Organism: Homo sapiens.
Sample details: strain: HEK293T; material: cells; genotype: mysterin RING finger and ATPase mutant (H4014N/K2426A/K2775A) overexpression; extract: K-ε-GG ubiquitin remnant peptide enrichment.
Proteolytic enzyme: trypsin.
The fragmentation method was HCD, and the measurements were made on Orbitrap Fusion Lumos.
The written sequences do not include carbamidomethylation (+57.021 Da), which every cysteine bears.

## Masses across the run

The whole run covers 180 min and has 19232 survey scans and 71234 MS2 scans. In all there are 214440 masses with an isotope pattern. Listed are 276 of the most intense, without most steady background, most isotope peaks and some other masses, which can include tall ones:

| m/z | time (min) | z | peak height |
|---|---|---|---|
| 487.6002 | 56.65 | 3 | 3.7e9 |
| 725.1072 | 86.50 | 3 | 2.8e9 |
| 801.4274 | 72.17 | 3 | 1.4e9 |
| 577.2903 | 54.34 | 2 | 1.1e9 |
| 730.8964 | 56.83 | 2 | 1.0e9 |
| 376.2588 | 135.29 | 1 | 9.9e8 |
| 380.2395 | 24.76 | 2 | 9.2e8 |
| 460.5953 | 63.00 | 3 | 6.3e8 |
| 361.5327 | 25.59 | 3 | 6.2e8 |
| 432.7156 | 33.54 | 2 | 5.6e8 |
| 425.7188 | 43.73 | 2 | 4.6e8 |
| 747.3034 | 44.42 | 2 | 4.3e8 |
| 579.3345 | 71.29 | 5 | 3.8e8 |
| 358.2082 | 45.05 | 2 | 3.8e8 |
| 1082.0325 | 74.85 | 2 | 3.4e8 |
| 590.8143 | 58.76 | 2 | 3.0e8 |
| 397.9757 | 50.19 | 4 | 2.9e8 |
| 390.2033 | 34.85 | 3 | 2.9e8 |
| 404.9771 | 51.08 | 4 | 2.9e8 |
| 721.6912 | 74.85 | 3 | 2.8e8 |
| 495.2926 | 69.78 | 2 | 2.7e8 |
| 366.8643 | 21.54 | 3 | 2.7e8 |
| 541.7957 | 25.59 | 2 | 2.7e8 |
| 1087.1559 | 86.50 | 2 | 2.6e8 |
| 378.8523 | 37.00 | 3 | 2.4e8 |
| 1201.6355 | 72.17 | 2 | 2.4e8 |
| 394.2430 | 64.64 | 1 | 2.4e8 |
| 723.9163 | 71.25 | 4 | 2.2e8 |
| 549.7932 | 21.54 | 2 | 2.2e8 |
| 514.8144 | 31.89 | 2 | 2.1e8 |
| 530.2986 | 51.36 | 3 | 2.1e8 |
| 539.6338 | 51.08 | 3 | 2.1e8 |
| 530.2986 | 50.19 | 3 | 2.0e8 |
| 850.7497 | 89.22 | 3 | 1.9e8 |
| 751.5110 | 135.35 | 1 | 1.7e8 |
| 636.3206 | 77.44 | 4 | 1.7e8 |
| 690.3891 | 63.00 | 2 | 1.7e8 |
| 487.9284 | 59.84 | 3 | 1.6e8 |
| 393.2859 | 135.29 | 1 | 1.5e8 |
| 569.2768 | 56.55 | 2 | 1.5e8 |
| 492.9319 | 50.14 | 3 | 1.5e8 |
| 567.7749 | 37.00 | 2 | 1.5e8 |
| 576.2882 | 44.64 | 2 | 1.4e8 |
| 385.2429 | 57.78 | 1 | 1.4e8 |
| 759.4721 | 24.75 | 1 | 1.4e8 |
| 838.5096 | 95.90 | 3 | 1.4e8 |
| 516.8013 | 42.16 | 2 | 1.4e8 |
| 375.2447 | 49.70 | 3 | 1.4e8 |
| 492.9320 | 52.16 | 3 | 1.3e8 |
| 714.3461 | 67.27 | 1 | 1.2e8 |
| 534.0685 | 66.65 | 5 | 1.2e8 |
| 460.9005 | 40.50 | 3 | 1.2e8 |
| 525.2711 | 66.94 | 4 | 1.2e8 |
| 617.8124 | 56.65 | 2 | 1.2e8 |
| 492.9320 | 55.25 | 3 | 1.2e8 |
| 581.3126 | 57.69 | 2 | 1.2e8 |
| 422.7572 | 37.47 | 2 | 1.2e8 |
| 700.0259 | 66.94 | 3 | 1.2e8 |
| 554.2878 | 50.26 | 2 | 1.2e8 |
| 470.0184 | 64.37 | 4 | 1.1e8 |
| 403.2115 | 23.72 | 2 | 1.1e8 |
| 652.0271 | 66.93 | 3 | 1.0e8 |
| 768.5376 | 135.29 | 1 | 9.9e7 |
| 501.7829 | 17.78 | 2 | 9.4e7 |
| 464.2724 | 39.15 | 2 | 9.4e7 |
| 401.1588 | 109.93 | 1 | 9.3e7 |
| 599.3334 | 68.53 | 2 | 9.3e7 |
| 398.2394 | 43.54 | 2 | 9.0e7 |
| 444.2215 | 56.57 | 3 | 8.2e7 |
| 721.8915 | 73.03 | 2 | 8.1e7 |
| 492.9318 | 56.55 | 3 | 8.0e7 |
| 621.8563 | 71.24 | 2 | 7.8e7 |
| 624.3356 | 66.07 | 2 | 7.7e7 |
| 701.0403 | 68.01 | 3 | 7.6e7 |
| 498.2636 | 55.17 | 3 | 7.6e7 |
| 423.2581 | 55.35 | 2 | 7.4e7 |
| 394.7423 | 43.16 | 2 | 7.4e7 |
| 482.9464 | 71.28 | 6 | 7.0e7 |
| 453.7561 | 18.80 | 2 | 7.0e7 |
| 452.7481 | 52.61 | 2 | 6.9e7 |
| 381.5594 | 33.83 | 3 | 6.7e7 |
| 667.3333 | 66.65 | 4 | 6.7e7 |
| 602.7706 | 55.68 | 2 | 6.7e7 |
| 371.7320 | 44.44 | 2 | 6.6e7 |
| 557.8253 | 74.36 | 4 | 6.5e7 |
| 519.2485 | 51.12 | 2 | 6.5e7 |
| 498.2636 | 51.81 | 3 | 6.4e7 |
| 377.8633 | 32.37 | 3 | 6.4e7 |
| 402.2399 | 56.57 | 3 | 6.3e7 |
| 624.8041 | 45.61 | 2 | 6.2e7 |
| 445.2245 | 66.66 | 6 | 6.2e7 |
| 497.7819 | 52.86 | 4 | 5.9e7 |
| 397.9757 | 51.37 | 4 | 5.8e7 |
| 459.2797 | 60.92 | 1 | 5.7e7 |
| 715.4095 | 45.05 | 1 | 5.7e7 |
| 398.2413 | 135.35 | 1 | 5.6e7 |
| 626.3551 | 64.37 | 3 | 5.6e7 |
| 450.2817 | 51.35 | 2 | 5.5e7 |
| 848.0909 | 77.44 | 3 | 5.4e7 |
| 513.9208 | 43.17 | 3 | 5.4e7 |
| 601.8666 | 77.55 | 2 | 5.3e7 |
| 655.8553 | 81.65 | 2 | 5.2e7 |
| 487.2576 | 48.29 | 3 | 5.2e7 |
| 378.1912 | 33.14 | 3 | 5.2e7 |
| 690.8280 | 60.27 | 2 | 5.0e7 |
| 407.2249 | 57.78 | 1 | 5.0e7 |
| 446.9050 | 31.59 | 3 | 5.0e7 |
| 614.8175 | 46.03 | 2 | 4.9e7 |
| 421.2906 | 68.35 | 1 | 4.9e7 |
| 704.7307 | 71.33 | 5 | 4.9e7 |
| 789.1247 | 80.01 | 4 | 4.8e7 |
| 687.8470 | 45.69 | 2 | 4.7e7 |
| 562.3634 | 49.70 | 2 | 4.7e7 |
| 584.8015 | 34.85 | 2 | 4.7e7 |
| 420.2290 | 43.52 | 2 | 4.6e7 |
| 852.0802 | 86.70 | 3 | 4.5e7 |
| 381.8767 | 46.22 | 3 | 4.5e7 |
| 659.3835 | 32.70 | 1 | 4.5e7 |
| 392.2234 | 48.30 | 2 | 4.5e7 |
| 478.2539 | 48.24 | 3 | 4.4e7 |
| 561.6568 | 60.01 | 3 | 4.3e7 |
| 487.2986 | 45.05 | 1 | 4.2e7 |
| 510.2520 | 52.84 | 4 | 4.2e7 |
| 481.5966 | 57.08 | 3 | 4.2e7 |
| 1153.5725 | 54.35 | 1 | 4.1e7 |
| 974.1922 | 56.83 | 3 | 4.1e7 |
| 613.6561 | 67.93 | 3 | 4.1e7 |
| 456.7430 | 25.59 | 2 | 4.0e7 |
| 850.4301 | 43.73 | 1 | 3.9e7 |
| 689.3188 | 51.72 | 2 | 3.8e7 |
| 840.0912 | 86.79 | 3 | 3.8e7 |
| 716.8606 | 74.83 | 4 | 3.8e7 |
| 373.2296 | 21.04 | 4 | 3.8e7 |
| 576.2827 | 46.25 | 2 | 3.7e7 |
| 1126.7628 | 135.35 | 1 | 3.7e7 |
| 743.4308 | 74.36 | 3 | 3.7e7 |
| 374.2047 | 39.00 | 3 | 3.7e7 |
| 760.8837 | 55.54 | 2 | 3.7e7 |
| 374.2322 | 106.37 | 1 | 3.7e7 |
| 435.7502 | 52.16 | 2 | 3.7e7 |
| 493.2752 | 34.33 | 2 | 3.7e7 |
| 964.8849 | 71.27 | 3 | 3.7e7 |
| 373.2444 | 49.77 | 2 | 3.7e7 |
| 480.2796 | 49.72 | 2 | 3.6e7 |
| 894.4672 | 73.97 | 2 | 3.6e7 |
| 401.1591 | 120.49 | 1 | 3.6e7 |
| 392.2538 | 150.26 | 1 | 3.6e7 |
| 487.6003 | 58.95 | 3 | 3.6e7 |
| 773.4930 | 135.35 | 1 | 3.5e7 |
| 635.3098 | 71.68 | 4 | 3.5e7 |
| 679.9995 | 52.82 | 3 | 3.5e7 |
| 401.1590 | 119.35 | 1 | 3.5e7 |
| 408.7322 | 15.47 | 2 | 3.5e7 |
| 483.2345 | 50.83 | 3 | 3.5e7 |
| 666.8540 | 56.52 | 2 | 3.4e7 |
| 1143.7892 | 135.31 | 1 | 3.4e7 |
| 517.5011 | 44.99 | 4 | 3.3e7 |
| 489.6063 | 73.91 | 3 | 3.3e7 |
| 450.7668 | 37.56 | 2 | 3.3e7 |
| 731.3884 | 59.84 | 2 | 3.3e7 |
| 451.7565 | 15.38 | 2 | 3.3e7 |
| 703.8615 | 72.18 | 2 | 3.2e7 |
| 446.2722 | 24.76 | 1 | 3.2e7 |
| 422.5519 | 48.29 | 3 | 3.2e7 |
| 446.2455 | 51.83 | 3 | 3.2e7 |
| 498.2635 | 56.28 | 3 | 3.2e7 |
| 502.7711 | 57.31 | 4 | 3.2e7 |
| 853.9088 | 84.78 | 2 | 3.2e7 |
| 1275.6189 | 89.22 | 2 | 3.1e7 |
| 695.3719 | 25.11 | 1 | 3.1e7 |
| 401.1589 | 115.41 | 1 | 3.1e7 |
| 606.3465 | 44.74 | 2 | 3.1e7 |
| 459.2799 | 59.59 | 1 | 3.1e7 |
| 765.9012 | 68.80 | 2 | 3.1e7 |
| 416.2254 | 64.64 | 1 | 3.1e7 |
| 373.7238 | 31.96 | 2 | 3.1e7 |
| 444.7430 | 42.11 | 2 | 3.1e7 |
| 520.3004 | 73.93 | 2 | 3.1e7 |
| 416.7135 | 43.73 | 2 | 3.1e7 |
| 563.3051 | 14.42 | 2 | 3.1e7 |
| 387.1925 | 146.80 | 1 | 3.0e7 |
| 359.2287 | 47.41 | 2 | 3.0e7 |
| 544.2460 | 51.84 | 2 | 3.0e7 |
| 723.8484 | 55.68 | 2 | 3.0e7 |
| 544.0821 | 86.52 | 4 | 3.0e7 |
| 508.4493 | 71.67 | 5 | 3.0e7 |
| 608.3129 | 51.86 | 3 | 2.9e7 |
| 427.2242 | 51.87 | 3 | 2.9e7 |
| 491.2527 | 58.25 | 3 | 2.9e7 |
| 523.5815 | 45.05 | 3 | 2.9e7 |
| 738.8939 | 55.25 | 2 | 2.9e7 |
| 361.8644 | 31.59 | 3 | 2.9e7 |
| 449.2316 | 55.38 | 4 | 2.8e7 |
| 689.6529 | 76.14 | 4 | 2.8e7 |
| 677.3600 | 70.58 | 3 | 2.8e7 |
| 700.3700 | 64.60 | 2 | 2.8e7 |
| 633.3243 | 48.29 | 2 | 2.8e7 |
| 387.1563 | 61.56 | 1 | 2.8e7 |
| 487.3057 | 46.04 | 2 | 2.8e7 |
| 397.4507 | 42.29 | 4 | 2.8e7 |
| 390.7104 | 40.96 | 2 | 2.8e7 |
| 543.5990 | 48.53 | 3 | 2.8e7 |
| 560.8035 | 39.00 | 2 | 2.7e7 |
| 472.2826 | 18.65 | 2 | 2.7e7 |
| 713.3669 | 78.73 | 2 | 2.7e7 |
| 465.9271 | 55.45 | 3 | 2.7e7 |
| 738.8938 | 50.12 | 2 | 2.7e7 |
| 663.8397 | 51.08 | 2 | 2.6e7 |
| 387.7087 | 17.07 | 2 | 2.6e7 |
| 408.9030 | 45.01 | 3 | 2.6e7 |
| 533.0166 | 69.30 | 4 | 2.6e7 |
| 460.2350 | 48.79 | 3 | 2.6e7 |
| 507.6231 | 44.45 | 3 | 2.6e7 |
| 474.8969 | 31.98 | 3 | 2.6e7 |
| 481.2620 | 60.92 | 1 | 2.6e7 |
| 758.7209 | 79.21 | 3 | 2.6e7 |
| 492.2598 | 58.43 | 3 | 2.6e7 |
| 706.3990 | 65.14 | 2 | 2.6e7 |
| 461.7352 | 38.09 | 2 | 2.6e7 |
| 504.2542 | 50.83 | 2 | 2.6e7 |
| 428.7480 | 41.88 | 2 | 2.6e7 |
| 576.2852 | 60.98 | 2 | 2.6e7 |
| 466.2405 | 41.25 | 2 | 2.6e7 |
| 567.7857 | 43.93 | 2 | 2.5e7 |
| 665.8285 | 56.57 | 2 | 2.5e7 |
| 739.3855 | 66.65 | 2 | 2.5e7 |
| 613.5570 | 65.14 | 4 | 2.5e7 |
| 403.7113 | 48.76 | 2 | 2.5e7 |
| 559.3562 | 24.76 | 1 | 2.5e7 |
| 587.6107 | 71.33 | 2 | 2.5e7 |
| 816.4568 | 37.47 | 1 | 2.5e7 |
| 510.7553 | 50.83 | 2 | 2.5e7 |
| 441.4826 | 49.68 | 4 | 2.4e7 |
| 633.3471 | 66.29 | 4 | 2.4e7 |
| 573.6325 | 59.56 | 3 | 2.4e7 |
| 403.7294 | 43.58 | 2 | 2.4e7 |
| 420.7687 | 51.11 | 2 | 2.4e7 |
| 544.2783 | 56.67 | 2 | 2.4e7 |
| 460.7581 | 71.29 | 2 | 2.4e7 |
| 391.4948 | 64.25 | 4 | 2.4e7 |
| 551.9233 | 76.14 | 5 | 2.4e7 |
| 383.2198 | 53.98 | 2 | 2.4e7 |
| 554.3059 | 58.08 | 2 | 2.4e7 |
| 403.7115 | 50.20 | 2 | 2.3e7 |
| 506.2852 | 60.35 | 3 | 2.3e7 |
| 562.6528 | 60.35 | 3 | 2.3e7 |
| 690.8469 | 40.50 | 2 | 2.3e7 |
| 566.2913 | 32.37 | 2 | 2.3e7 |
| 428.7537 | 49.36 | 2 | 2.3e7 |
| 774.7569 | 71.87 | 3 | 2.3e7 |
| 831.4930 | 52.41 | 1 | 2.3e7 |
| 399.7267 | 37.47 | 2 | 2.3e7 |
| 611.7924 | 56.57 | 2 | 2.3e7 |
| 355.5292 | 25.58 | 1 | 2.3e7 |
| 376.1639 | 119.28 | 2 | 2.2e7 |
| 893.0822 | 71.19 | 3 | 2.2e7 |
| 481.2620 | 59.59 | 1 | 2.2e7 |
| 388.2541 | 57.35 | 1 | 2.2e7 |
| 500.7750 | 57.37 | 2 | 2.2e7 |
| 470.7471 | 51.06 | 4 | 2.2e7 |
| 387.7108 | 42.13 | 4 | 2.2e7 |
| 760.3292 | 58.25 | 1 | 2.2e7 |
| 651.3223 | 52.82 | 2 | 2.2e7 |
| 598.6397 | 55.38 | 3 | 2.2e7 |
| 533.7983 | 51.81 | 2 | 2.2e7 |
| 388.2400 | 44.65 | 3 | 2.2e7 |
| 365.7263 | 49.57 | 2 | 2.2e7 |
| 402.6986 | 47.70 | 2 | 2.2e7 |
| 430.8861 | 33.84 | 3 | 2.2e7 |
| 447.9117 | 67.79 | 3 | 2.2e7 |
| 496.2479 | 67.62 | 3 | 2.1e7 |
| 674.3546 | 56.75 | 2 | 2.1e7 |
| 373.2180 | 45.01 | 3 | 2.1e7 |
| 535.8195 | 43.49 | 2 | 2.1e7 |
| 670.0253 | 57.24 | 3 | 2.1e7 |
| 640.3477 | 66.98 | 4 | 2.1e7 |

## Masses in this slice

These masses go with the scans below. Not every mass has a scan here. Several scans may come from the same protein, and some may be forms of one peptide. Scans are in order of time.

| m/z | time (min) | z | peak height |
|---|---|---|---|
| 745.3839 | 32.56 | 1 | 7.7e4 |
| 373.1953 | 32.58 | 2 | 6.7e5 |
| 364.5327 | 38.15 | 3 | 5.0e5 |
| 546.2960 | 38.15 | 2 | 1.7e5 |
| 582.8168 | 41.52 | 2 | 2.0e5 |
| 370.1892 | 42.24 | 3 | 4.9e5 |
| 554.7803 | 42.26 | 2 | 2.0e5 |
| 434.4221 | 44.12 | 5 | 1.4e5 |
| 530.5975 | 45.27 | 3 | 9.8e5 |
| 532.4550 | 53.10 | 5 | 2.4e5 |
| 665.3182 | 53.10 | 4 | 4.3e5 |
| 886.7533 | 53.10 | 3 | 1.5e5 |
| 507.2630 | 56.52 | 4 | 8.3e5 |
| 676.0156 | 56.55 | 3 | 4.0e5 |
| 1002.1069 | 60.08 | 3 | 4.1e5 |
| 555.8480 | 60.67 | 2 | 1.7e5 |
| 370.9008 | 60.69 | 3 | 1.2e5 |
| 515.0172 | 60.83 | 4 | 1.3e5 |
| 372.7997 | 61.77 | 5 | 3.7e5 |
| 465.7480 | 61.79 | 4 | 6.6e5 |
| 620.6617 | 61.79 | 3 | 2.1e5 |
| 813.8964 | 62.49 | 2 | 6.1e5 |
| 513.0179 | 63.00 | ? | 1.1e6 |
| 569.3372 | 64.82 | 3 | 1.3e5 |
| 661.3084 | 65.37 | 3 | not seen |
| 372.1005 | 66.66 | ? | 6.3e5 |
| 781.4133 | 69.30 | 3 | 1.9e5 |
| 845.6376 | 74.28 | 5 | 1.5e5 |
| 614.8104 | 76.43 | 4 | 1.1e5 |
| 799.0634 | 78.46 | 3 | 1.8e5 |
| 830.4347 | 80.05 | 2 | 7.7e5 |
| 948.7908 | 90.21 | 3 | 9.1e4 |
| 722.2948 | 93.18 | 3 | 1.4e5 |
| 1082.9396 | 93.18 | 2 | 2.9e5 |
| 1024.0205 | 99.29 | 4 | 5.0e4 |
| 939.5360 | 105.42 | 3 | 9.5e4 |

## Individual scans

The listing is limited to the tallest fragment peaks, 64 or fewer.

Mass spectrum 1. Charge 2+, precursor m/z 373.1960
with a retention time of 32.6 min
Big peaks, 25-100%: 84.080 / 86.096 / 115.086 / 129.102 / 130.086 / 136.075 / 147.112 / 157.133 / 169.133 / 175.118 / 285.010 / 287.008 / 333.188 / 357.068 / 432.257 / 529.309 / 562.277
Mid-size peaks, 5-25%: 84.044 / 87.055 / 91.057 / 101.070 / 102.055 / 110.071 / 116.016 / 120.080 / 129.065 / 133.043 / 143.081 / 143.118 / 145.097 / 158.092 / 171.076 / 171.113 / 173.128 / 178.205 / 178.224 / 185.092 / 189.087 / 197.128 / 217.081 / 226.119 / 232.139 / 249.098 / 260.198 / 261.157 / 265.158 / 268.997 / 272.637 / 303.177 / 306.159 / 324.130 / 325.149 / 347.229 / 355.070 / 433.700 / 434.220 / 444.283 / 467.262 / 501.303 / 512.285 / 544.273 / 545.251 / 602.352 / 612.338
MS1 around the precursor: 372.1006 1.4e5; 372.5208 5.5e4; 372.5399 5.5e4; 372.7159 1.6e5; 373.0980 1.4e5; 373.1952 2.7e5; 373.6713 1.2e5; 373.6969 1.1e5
Identified fragments: y1+ +R at 175.12, y2+ +G at 232.14, y3+ +T at 333.19, y4+ +V at 432.26, y5+ +P at 529.31, y5++ at 265.16, b2+ +TD at 217.08, y1-NH3+ at 158.09, y5-NH3+ at 512.29, a2+ at 189.09
Sequence: TDPVTGR
How sure: 0.85
Other contenders: another sequence or form (confidence 0.15)
Source protein: Heterogeneous nuclear ribonucleoprotein D-like (HNRNPDL, O14979)

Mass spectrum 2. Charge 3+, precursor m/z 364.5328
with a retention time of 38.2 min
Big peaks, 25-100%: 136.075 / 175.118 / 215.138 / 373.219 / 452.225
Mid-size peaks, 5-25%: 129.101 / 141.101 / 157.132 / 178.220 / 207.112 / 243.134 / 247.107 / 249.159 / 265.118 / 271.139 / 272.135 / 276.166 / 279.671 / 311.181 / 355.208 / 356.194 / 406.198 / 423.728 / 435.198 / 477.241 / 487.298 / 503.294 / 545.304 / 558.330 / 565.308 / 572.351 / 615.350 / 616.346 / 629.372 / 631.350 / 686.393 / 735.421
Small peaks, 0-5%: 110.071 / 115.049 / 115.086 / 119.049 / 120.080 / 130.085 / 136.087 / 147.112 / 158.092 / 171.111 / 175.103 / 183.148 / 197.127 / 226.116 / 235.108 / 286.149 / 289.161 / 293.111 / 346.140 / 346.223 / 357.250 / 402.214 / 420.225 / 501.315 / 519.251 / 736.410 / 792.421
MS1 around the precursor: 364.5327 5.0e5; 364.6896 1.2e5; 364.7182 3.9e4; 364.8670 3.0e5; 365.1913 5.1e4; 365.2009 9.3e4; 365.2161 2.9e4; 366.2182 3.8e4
Identified fragments: y1+ +R at 175.12, y2+ +T at 276.17, y3+ +P at 373.22, y4+ +K(gg) at 615.35, y5+ +A at 686.39, b2+ +IE at 243.13, b3+ +Y at 406.20, b4+ +A at 477.24, y1-NH3+ at 158.09, y3-H2O+ at 355.21, y3-NH3+ at 356.19, a2+ at 215.14, internal-YA-CO at 207.11, internal-YA at 235.11, internal-EY-CO at 265.12, internal-EY at 293.11, imm Y at 136.08
Sequence: IEYAK(gg)PTR
How sure: 0.99
Source protein: Heterogeneous nuclear ribonucleoprotein L (HNRNPL, P14866)

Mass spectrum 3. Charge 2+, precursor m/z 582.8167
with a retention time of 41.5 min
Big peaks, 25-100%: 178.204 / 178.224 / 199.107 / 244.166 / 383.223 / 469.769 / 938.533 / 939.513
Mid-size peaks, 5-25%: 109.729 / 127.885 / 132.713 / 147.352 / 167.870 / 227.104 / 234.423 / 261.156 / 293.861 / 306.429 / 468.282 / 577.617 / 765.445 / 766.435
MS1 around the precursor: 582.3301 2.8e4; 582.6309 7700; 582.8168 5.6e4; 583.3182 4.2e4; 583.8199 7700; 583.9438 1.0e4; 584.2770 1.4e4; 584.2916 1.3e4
Identified fragments: no assignments
Sequence: not identified

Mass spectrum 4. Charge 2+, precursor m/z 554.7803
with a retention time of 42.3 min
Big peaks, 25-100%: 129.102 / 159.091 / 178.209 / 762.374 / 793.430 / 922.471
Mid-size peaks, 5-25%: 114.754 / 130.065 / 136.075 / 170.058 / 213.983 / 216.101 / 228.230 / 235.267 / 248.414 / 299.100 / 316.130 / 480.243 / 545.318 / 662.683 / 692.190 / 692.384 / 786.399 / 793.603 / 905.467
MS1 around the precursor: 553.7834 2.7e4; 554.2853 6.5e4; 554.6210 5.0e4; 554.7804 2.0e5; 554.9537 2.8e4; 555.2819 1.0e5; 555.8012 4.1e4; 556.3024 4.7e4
Identified fragments: y3+ +QK(gg)R at 545.32, y4+ +F at 692.38, y5+ +T at 793.43, y6+ +E at 922.47, b2+ +WE at 316.13, imm W at 159.09
Sequence: WETFQK(gg)R
How sure: 0.99
Source protein: Centromere protein V (CENPV, Q7Z7K6)

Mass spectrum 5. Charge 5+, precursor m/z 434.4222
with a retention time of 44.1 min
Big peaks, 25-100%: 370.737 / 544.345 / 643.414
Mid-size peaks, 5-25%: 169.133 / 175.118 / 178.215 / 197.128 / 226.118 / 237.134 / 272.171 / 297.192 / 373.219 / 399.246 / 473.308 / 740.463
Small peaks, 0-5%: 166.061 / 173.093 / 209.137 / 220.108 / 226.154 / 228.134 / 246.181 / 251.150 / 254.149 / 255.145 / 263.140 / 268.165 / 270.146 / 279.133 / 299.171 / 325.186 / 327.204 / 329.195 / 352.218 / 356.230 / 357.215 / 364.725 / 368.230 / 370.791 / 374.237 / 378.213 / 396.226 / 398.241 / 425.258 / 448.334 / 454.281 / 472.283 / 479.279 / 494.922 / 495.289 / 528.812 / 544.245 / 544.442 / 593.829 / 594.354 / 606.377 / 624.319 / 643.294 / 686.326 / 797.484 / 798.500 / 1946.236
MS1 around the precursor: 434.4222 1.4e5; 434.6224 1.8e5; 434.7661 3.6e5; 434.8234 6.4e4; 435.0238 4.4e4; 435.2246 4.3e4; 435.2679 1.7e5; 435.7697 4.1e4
Identified fragments: y1+ +R at 175.12, y2+ +P at 272.17, y3+ +T at 373.22, y4+ +V at 472.28, b2+ +VH at 237.13, y2-NH3+ at 255.15, y4-H2O+ at 454.28, y4-NH3++ at 228.13, y6-NH3+ at 686.33, a2+ at 209.14
Sequence: VHFGFHK(gg)GKPESCAVTPR
How sure: 0.50
Other contenders: VHFGFHKGK(gg)PESCAVTPR (confidence 0.40)
Too few site-determining ions to place the modification firmly.
Source protein: Activating signal cointegrator 1 complex subunit 3 (ASCC3, Q8N3C0)
Probable second peptide in the scan: AGPVAVQVK (2+), giving b3+ at 226.12, y2+ at 246.18, b4+ at 325.19, y3+ at 374.24, b5+ at 396.23, y4+ at 473.31, b6+ at 495.29, y5+ at 544.35, y6+ at 643.41, y7+ at 740.46, y8+ at 797.48

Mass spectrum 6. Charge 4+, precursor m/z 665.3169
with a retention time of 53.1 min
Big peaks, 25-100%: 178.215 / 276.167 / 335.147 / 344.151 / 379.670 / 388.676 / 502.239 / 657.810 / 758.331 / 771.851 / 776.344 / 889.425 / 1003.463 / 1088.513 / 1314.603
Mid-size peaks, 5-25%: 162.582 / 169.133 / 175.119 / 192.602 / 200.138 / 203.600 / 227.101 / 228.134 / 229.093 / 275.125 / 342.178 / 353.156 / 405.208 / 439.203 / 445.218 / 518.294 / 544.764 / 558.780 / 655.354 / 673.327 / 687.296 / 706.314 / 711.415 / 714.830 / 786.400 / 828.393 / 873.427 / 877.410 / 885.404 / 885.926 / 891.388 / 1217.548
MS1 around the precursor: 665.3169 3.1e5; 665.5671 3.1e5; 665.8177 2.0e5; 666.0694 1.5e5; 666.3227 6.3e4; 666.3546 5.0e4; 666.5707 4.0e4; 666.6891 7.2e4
Identified fragments: y1+ +R at 175.12, y2+ +T at 276.17, y3+ +E at 405.21, y4+ +L at 518.29, y5+ +H at 655.35, y6+ +M at 786.40, y7+ +S at 873.43, y9+ +SQ at 1088.51, y9++ at 544.76, y10+ +E at 1217.55, y11+ +P at 1314.60, y11++ at 657.81, y12++ +N at 714.83, y13++ +N at 771.85, y14++ +L at 828.39, y15++ +N at 885.40, b2+ +HH at 275.13, b6++ at 353.16, b7+ +A at 776.34, b7++ at 388.68, b8+ +I at 889.43, b8++ at 445.22, b9+ +N at 1003.46, b9++ at 502.24, b10++ +L at 558.78, y12-NH3++ at 706.31, b6-H2O+ at 687.30, b6-H2O++ at 344.15, b7-H2O+ at 758.33, b7-H2O++ at 379.67, internal-IN-CO at 200.14, internal-PE at 227.10, internal-IN at 228.13, internal-NN at 229.09, internal-NLN at 342.18
Sequence: HHNQSTAINLNNPESQSMHLETR
How sure: 0.99
Source protein: Eukaryotic translation initiation factor 3 subunit A (EIF3A, Q14152)

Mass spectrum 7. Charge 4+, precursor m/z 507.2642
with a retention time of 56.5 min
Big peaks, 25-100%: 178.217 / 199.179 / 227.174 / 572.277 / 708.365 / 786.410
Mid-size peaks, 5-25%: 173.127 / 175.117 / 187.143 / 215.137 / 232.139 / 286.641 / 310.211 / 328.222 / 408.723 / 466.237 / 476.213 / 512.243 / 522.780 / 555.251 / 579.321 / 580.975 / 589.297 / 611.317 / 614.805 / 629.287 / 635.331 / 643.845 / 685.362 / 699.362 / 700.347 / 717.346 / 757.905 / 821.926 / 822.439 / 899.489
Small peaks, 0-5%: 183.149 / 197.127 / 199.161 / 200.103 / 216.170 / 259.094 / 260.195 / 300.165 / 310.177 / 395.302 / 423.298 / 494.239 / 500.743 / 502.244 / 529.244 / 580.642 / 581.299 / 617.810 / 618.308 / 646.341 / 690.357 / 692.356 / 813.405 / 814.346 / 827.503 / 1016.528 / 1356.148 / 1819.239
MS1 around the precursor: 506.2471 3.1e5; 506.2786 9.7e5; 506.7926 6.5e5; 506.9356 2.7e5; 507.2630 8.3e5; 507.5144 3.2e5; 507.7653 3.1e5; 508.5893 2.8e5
Identified fragments: y1+ +R at 175.12, y5++ at 408.72, y6++ +D at 466.24, y7++ +L at 522.78, y8++ +I at 579.32, y9++ +E at 643.85, y10++ +E at 708.37, y11++ +V at 757.91, y13++ +GA at 821.93, y14+++ +P at 580.64, b2+ +AQ at 200.10, b6+ at 512.24, b7+ +V at 611.32, y9-NH3++ at 635.33, y10-H2O++ at 699.36, y13-NH3++ at 813.41, b6-H2O+ at 494.24, y14+++ isotope at 580.98
Sequence: AQSPGAVEEILDRENK(gg)R
How sure: 0.99
Source protein: BET1-like protein (BET1L, Q9NYM9)

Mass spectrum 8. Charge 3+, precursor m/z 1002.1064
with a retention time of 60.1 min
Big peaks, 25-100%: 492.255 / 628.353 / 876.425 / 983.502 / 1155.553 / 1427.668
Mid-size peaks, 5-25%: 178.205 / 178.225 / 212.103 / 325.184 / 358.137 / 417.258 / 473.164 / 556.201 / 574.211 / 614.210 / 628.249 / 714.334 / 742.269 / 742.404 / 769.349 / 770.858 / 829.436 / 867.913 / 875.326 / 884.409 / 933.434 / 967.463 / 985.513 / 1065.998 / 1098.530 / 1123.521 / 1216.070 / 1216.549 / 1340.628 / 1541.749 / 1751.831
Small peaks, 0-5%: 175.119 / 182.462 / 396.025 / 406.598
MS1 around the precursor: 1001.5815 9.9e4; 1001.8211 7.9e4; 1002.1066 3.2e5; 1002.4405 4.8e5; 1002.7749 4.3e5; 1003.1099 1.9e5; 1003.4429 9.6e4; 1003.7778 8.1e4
Identified fragments: y1+ +R at 175.12, y2+ +K(gg) at 417.26, y4+ +PN at 628.35, y5+ +N at 742.40, y6+ +S at 829.44, y8+ +PG at 983.50, y8++ at 492.26, y9+ +D at 1098.53, y10+ +G at 1155.55, y12+ +GQ at 1340.63, y13+ +S at 1427.67, y13++ at 714.33, y16+ +PNL at 1751.83, y16++ at 876.43, y17++ +N at 933.43, y21++ at 1216.07, b3+ +NDQ at 358.14, b4+ +D at 473.16, b5+ +T at 574.21, b7+ +WD at 875.33, y16-NH3++ at 867.91, b5-H2O+ at 556.20, b6-H2O+ at 742.27, internal-NP at 212.10
Sequence: NDQDTWDYTNPNLSGQGDPGSNPNK(gg)R
How sure: 0.99
Source protein: Heterogeneous nuclear ribonucleoprotein L (HNRNPL, P14866)

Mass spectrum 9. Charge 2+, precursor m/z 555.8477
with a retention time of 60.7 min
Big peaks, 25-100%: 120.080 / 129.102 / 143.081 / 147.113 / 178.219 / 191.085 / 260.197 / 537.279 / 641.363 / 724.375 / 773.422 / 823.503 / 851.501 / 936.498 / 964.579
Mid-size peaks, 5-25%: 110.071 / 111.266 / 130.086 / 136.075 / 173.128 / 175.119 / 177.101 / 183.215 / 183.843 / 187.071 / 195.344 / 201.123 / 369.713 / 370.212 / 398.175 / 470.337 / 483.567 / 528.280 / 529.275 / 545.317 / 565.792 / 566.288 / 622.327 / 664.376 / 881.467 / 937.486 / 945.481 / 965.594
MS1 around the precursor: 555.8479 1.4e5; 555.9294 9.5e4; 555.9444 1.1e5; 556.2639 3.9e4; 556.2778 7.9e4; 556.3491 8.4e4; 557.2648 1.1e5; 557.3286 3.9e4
Identified fragments: y1+ +K at 147.11, y2+ +I at 260.20, y4+ +PL at 470.34, b4+ at 528.28, b5+ +I at 641.36, b6++ +P at 369.71, b7+ +L at 851.50, b8+ +I at 964.58, y1-H2O+ at 129.10, y1-NH3+ at 130.09, y7-H2O+ at 823.50
Sequence: RLEEIPLIK
How sure: 0.85
Other contenders: another sequence or form (confidence 0.15)
Source protein: Eukaryotic translation initiation factor 3 subunit A (EIF3A, Q14152)

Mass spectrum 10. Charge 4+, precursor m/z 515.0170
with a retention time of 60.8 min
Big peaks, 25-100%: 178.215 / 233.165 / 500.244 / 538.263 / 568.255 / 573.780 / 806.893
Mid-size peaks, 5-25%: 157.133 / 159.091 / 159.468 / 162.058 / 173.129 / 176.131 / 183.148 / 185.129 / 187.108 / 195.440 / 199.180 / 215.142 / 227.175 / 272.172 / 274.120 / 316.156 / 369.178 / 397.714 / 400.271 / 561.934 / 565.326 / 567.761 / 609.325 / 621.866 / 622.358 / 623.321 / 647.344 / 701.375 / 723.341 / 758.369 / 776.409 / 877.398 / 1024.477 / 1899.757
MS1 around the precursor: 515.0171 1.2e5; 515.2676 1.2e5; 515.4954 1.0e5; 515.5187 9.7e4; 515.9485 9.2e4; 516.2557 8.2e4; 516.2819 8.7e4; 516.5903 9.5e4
Identified fragments: y2+ +PR at 272.17, y3+ +K at 400.27, y5+ +WD at 701.38, y11++ at 758.37, y12++ +P at 806.89, y12+++ at 538.26, a2+ at 233.17, imm W at 159.09
Sequence: FILAPAK(gg)QEDEWDKPR
How sure: 0.90
Source protein: Prolyl 4-hydroxylase subunit alpha-1 (P4HA1, P13674)

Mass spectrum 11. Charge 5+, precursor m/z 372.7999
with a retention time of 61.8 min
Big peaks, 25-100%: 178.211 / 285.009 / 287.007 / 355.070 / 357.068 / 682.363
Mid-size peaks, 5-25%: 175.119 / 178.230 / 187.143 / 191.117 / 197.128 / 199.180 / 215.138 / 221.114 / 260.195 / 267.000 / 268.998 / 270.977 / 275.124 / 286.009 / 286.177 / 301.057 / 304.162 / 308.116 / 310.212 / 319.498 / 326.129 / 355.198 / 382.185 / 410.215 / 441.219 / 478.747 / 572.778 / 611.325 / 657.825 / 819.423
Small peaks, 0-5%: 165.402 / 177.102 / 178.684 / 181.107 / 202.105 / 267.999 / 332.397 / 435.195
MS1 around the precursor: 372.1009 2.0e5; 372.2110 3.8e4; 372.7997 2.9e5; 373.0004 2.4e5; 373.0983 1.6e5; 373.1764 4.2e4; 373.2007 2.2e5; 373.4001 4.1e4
Identified fragments: y1+ +R at 175.12, y2+ +E at 304.16, y3+ +H at 441.22, y3++ at 221.11, y5+ +GL at 611.33, y6+ +A at 682.36, y7+ +H at 819.42, y7++ at 410.22, y8++ +H at 478.75, y8+++ at 319.50, y10++ +GM at 572.78, y10+++ at 382.19, y12++ +GI at 657.83, b2+ +LT at 215.14, b2-H2O+ at 197.13, b3-H2O+ at 310.21, a2+ at 187.14, internal-TLA at 286.18, internal-GMH at 326.13
Sequence: LTLAFGIGMHHAGLHER
How sure: 0.99
Source protein: Activating signal cointegrator 1 complex subunit 3 (ASCC3, Q8N3C0)

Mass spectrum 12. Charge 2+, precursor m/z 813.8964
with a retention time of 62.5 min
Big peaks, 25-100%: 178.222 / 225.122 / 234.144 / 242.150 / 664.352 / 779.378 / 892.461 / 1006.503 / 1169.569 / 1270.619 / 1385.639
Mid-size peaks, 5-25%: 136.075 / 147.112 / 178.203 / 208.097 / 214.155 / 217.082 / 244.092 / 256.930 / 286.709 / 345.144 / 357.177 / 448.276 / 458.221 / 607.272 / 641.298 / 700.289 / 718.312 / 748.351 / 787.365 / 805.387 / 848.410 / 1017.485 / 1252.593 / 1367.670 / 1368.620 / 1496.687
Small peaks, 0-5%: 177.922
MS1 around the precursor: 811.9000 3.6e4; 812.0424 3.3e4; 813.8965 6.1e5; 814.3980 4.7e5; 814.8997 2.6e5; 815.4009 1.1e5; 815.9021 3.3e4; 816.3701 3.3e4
Identified fragments: y1+ +K at 147.11, y2+ +S at 234.14, y4+ +TI at 448.28, y6+ +TD at 664.35, y7+ +D at 779.38, y8+ +L at 892.46, y9+ +N at 1006.50, y10+ +Y at 1169.57, y11+ +T at 1270.62, y12+ +D at 1385.64, b2+ +LQ at 242.15, b3+ +D at 357.18, b4+ +T at 458.22, b7+ +YNL at 848.41, y11-H2O+ at 1252.59, y12-NH3+ at 1368.62, y13-NH3+ at 1496.69, y13-H2O++ at 748.35, b2-NH3+ at 225.12, a2+ at 214.16, precursor-NH3++ at 805.39, internal-DT at 217.08, internal-QD at 244.09, imm Y at 136.08
Sequence: LQDTYNLDTDTISK
How sure: 0.99
Source protein: Prolyl 4-hydroxylase subunit alpha-1 (P4HA1, P13674)

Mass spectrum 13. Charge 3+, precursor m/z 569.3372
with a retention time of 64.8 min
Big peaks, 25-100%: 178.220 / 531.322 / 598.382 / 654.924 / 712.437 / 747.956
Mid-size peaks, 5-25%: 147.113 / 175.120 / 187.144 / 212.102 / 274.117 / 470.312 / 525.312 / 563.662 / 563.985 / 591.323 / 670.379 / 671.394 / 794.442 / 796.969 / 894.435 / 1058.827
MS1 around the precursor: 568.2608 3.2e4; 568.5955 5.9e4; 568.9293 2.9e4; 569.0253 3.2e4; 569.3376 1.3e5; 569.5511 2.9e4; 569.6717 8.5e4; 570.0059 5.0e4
Identified fragments: no assignments
Sequence: not identified

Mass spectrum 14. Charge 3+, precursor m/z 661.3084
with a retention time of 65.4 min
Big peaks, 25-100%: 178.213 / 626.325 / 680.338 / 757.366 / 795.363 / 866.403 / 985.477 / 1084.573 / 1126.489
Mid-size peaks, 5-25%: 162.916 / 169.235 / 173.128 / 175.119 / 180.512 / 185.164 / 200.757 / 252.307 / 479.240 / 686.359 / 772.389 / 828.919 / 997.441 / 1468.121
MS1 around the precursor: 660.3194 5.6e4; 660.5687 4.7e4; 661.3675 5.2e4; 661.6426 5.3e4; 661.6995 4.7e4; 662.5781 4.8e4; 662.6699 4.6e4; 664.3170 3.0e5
Identified fragments: y1+ +R at 175.12, y6+ at 680.34, y7+ +D at 795.36, y8+ +A at 866.40, y9+ +M at 997.44, y10+ +E at 1126.49, b6+ at 626.33, b7+ +M at 757.37, b9+ +VE at 985.48
Sequence: SK(gg)PGAAMVEMADGYAVDR
How sure: 0.90
Source protein: Heterogeneous nuclear ribonucleoprotein L (HNRNPL, P14866)

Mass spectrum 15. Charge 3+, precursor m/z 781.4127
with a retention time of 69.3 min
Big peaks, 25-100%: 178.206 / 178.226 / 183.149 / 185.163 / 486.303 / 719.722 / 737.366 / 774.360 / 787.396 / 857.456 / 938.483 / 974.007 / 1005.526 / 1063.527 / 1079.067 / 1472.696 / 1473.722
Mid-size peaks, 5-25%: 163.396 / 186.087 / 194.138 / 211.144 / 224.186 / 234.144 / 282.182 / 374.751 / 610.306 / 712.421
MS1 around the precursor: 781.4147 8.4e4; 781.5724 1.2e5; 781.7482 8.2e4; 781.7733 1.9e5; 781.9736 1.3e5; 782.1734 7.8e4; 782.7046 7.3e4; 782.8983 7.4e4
Identified fragments: y4+ at 486.30, y8+ at 1005.53, y15++ at 938.48, y16++ +A at 974.01, y18++ +PL at 1079.07, y18+++ at 719.72, b2+ +AN at 186.09, internal-PLA at 282.18
Sequence: ANPLAYGISHK(gg)AYQIDPTLR
How sure: 0.90
Source protein: Activating signal cointegrator 1 complex subunit 3 (ASCC3, Q8N3C0)

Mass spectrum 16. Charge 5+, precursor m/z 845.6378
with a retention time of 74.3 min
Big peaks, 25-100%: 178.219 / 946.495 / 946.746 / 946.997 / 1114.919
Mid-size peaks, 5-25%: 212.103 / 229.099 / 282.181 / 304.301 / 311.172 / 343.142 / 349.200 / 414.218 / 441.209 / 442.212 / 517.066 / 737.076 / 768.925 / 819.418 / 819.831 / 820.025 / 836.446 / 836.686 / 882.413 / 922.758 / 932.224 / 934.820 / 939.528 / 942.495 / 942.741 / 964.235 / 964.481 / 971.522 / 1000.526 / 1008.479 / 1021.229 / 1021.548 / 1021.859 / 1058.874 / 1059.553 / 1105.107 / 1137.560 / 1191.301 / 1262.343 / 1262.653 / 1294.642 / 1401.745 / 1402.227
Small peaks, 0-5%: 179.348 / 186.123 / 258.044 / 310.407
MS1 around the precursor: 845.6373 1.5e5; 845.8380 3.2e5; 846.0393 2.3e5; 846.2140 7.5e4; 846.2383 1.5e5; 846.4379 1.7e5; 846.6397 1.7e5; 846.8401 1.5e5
Identified fragments: y16++ at 939.53, y19++ +PAY at 1105.11, y19+++ at 737.08, y24++ at 1401.75, y24+++ at 934.82, y27+++ +IMK at 1058.87, y29+++ +PA at 1114.92, y31+++ +TQ at 1191.30, b2+ +MP at 229.10, b3+ +N at 343.14, b4+ +V at 442.21, b8+ at 882.41, b12+ at 1294.64, b18++ at 1008.48, a4+ at 414.22, internal-PAI at 282.18, internal-PNV at 311.17, internal-PNTQ at 441.21
Sequence: MPNVPNTQPAIMKPTEEHPAYTQIAK(gg)EHALAQAELLK
How sure: 0.65
Other contenders: MPNVPNTQPAIMKPTEEHPAYTQIAKEHALAQAELLK(gg) (confidence 0.25)
Too few site-determining ions to place the modification firmly.
Source protein: Secretory carrier-associated membrane protein 1 (SCAMP1, O15126)

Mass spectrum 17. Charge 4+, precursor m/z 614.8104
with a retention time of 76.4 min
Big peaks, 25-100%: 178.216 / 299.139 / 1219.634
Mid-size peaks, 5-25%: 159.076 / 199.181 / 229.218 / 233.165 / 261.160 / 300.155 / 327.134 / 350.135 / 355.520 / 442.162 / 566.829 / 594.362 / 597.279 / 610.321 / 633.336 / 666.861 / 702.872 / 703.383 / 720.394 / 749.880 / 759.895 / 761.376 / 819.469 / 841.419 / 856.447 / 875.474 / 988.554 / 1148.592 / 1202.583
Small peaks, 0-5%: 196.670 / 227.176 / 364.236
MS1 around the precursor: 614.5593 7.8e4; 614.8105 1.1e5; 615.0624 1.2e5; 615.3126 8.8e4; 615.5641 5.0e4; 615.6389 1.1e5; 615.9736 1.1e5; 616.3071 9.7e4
Identified fragments: y6+ at 720.39, y7+ +V at 819.47, y9++ +AK(gg) at 566.83, y12++ +SGQ at 702.87, b2+ +AS at 159.08, y6-NH3+ at 703.38, b4-H2O+ at 327.13
Sequence: ASDAFHFFQSGQAK(gg)VQQGFLK with an M+1 precursor
How sure: 0.80
Other contenders: another sequence or form (confidence 0.20)
Source protein: Clustered mitochondria protein homolog (CLUH, O75153), if the peptide is right

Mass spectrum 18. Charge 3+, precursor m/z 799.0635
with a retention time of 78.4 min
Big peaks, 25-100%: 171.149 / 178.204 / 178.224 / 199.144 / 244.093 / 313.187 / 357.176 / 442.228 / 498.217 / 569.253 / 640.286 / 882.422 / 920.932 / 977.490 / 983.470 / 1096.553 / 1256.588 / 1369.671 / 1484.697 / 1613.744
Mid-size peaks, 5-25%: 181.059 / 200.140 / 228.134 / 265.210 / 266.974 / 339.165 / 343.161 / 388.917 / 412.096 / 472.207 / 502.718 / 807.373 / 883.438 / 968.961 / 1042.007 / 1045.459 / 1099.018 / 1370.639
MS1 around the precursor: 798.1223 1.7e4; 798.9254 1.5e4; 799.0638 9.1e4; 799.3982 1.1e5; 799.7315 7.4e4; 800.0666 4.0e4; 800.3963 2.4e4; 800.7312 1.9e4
Identified fragments: y3+ +YCR at 498.22, y4+ +A at 569.25, y5+ +A at 640.29, y6+ +K(gg) at 882.42, y7+ +T at 983.47, y8+ +L at 1096.55, y9+ +C at 1256.59, y10+ +L at 1369.67, y11+ +D at 1484.70, y12+ +E at 1613.74, y12++ at 807.37, y14++ +NI at 920.93, y15++ +I at 977.49, y16++ +E at 1042.01, y17++ +N at 1099.02, b2+ +VV at 199.14, b3+ +N at 313.19, b4+ +E at 442.23, y15-NH3++ at 968.96, a2+ at 171.15, internal-IN-CO at 200.14, internal-IN at 228.13, internal-NE at 244.09, internal-NEI-H2O at 339.17, internal-VNE at 343.16, internal-NEI at 357.18
Sequence: VVNEINIEDLCLTK(gg)AAYCR
How sure: 0.99
Source protein: CDGSH iron-sulfur domain-containing protein 2 (CISD2, Q8N5K1)

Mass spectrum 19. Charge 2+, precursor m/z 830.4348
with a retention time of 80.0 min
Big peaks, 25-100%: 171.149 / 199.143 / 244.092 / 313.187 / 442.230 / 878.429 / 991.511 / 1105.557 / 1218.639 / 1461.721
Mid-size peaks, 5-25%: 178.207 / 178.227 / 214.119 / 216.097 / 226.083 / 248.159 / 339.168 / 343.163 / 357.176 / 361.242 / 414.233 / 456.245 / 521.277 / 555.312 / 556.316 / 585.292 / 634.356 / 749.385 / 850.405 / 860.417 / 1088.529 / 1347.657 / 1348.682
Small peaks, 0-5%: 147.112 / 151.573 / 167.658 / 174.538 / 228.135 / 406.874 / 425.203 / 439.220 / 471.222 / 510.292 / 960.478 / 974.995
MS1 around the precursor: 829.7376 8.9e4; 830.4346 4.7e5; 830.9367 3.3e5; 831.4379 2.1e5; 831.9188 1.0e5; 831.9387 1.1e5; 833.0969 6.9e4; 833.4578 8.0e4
Compared with scan 18, this peptide measures about 735.31 Da lighter. The peaks in common include that scan's b2+, b3+ and b4+. Moved by the same mass: that scan's y6+ to 147.11 (y1+ here), y7+ to 248.16 (y2+ here), y8+ to 361.24 (y3+ here), y9+ to 521.28 (y4+ here), y10+ to 634.36 (y5+ here).
Identified fragments: y1+ +K at 147.11, y2+ +T at 248.16, y3+ +L at 361.24, y4+ +C at 521.28, y5+ +L at 634.36, y6+ +D at 749.39, y7+ +E at 878.43, y8+ +I at 991.51, y9+ +N at 1105.56, y10+ +I at 1218.64, y11+ +E at 1347.66, y12+ +N at 1461.72, b2+ +VV at 199.14, b3+ +N at 313.19, b4+ +E at 442.23, b5+ +I at 555.31, y7-H2O+ at 860.42, y9-NH3+ at 1088.53, b4-NH3+ at 425.20, a2+ at 171.15, a4+ at 414.23, internal-VN at 214.12, internal-NE-CO at 216.10, internal-NE-H2O at 226.08, internal-IN at 228.14, internal-NE at 244.09, internal-NEI-H2O at 339.17, internal-VNE at 343.16, internal-NEI at 357.18, internal-VNEI at 456.25, internal-NEIN at 471.22
Sequence: VVNEINIEDLCLTK
How sure: 0.99
Source protein: CDGSH iron-sulfur domain-containing protein 2 (CISD2, Q8N5K1)

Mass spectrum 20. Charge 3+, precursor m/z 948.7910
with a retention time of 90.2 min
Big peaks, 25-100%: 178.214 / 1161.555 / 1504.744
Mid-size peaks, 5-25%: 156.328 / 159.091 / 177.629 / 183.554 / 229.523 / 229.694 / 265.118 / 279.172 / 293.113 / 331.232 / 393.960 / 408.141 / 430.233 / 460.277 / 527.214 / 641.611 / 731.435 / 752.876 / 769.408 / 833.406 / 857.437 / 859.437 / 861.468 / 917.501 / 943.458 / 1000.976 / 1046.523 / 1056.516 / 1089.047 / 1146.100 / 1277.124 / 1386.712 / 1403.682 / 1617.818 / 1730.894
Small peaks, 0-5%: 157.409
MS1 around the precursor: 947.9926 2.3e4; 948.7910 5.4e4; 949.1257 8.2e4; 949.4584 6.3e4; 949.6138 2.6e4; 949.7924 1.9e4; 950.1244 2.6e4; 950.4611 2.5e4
Identified fragments: y3+ +LAK at 331.23, y4+ +E at 460.28, y7+ +GTL at 731.44, y9+ +GE at 917.50, y10+ +E at 1046.52, y11+ +D at 1161.56, y12+ +K(gg) at 1403.68, y13+ +T at 1504.74, y13++ at 752.88, y14+ +L at 1617.82, y15+ +L at 1730.89, y19++ at 1089.05, b2+ +YE at 293.11, b3+ +D at 408.14, y15-NH3++ at 857.44, b13-H2O++ at 833.41, a2+ at 265.12
Sequence: YEDFLSCAQLLTK(gg)DEGEGTLELAK
How sure: 0.99
Source protein: Rho GTPase-activating protein 22 (ARHGAP22, Q7Z5H3)

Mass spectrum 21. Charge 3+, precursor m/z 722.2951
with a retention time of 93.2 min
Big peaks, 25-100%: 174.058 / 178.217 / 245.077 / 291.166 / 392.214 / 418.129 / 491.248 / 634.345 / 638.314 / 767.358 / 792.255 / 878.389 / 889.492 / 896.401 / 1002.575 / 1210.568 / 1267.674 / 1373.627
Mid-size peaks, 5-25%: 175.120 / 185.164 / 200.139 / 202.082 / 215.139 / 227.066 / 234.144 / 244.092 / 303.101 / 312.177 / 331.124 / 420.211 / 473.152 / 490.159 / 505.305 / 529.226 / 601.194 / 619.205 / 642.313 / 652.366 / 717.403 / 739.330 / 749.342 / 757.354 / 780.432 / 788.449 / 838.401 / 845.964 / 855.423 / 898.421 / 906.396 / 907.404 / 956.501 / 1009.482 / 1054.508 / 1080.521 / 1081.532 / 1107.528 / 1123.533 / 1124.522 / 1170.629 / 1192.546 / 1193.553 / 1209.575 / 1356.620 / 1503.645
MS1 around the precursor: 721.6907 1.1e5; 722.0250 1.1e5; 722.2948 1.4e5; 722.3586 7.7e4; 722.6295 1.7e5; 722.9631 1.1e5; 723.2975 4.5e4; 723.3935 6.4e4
Identified fragments: y2+ +SK at 234.14, y3+ +G at 291.17, y4+ +E at 420.21, y5+ +A at 491.25, y6+ +F at 638.31, y7+ +E at 767.36, y8+ +E at 896.40, y9+ +I at 1009.48, y10+ +N at 1123.53, y11+ +S at 1210.57, y12+ +Y at 1373.63, b1+ +(ac)-M at 174.06, b2+ +E at 303.10, b3+ +D at 418.13, b6+ +MNE at 792.26, y7-H2O+ at 749.34, y8-H2O+ at 878.39, y11-H2O+ at 1192.55, internal-SN at 202.08, internal-ED-H2O at 227.07, internal-NE at 244.09, internal-ED at 245.08, internal-EDMN at 490.16, y11-H2O+ isotope at 1193.55
Sequence: (ac)-MEDMNEYSNIEEFAEGSK
How sure: 0.99
Source protein: Heterogeneous nuclear ribonucleoprotein D-like (HNRNPDL, O14979)
Probable second peptide in the scan: LGEDNINVVEGNEQFISASK (3+), giving y4+ at 392.21, b5+ at 529.23, b6+ at 642.31, y6+ at 652.37, b8+ at 855.42, y11+ at 1209.58

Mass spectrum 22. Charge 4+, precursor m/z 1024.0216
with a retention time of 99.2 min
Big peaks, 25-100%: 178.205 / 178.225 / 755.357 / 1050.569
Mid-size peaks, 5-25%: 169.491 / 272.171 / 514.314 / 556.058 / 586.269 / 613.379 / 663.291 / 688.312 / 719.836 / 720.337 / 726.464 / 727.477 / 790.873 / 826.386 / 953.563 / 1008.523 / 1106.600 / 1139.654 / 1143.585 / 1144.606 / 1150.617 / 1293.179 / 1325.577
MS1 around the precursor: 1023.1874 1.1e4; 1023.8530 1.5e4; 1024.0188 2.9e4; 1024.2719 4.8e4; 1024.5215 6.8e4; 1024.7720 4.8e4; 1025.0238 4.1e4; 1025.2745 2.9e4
Identified fragments: no assignments
Sequence: no confident match

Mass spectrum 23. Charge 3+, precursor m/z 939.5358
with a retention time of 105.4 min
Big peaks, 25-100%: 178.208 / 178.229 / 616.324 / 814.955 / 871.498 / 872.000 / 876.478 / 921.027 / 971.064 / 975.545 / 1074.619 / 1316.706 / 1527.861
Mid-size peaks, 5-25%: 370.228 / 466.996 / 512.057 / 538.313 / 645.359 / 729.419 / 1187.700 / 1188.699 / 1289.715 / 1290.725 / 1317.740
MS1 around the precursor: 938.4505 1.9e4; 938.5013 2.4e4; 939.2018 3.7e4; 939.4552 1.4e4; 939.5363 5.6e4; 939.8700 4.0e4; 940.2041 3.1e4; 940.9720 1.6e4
Identified fragments: no assignments
Sequence: no reliable match
Several fragments fit a peptide of similar m/z: KAQLVVIAHDVDPIELVVFLPALCR (3+), giving y5+ at 616.32, y7+ at 876.48, y8+ at 975.55, y9+ at 1074.62, y10+ at 1187.70, b12+ at 1289.72

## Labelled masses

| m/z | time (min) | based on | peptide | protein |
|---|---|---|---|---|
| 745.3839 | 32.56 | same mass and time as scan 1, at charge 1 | TDPVTGR | HNRNPDL |
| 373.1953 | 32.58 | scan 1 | TDPVTGR | HNRNPDL |
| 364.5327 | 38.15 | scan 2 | IEYAK(gg)PTR | HNRNPL |
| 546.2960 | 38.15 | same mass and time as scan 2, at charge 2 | IEYAK(gg)PTR | HNRNPL |
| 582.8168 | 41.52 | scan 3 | unlabelled | - |
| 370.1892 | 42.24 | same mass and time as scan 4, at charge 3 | WETFQK(gg)R | CENPV |
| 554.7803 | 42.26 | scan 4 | WETFQK(gg)R | CENPV |
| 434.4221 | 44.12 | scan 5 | VHFGFHK(gg)GKPESCAVTPR (site uncertain) | ASCC3 |
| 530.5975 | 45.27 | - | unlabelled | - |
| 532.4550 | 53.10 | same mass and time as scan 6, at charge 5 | HHNQSTAINLNNPESQSMHLETR | EIF3A |
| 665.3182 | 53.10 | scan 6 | HHNQSTAINLNNPESQSMHLETR | EIF3A |
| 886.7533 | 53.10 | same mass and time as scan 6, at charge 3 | HHNQSTAINLNNPESQSMHLETR | EIF3A |
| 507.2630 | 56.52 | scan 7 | AQSPGAVEEILDRENK(gg)R | BET1L |
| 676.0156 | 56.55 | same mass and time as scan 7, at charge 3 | AQSPGAVEEILDRENK(gg)R | BET1L |
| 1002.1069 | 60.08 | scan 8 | NDQDTWDYTNPNLSGQGDPGSNPNK(gg)R | HNRNPL |
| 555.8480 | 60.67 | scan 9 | RLEEIPLIK | EIF3A |
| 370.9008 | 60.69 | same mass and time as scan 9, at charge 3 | RLEEIPLIK | EIF3A |
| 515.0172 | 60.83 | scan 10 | FILAPAK(gg)QEDEWDKPR | P4HA1 |
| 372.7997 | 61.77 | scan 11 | LTLAFGIGMHHAGLHER | ASCC3 |
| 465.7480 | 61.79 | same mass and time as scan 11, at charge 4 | LTLAFGIGMHHAGLHER | ASCC3 |
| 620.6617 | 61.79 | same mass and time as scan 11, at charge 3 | LTLAFGIGMHHAGLHER | ASCC3 |
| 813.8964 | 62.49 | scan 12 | LQDTYNLDTDTISK | P4HA1 |
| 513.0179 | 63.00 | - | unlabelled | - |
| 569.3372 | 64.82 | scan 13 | unlabelled | - |
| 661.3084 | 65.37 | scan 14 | SK(gg)PGAAMVEMADGYAVDR | HNRNPL |
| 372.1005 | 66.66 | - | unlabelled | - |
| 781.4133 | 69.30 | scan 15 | ANPLAYGISHK(gg)AYQIDPTLR | ASCC3 |
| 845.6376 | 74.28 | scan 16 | MPNVPNTQPAIMKPTEEHPAYTQIAK(gg)EHALAQAELLK (site uncertain) | SCAMP1 |
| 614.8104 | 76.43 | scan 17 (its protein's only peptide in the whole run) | ASDAFHFFQSGQAK(gg)VQQGFLK with an M+1 precursor (uncertain) | CLUH, if the peptide is right (rests on one peptide) |
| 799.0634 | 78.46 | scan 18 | VVNEINIEDLCLTK(gg)AAYCR | CISD2 |
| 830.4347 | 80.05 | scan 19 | VVNEINIEDLCLTK | CISD2 |
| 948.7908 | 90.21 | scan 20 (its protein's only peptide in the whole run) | YEDFLSCAQLLTK(gg)DEGEGTLELAK | ARHGAP22 (rests on one peptide) |
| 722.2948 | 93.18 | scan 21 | (ac)-MEDMNEYSNIEEFAEGSK | HNRNPDL |
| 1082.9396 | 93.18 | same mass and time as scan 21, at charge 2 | (ac)-MEDMNEYSNIEEFAEGSK | HNRNPDL |
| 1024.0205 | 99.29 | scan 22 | unlabelled | - |
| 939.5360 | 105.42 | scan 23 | unlabelled | - |

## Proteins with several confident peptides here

- Scans 1 and 21: 2 peptides of Heterogeneous nuclear ribonucleoprotein D-like (HNRNPDL, O14979). These scans cover residues 120-137 and 181-187 of its 420 residues.
- Scans 2, 8 and 14: 3 peptides of Heterogeneous nuclear ribonucleoprotein L (HNRNPL, P14866). These scans cover residues 265-272, 278-303 and 417-434 of its 589 residues.
- Scans 5, 11 and 15: 3 peptides of Activating signal cointegrator 1 complex subunit 3 (ASCC3, Q8N3C0). These scans cover residues 928-947, 1610-1626 and 2089-2106 of its 2202 residues.
- Scans 6 and 9: 2 peptides of Eukaryotic translation initiation factor 3 subunit A (EIF3A, Q14152). These scans cover residues 211-233 and 703-711 of its 1382 residues.
- Scans 10 and 12: 2 peptides of Prolyl 4-hydroxylase subunit alpha-1 (P4HA1, P13674). These scans cover residues 137-150 and 321-336 of its 534 residues.
- Scans 18 and 19: 2 peptides of CDGSH iron-sulfur domain-containing protein 2 (CISD2, Q8N5K1). These scans cover residues 82-100 of its 135 residues.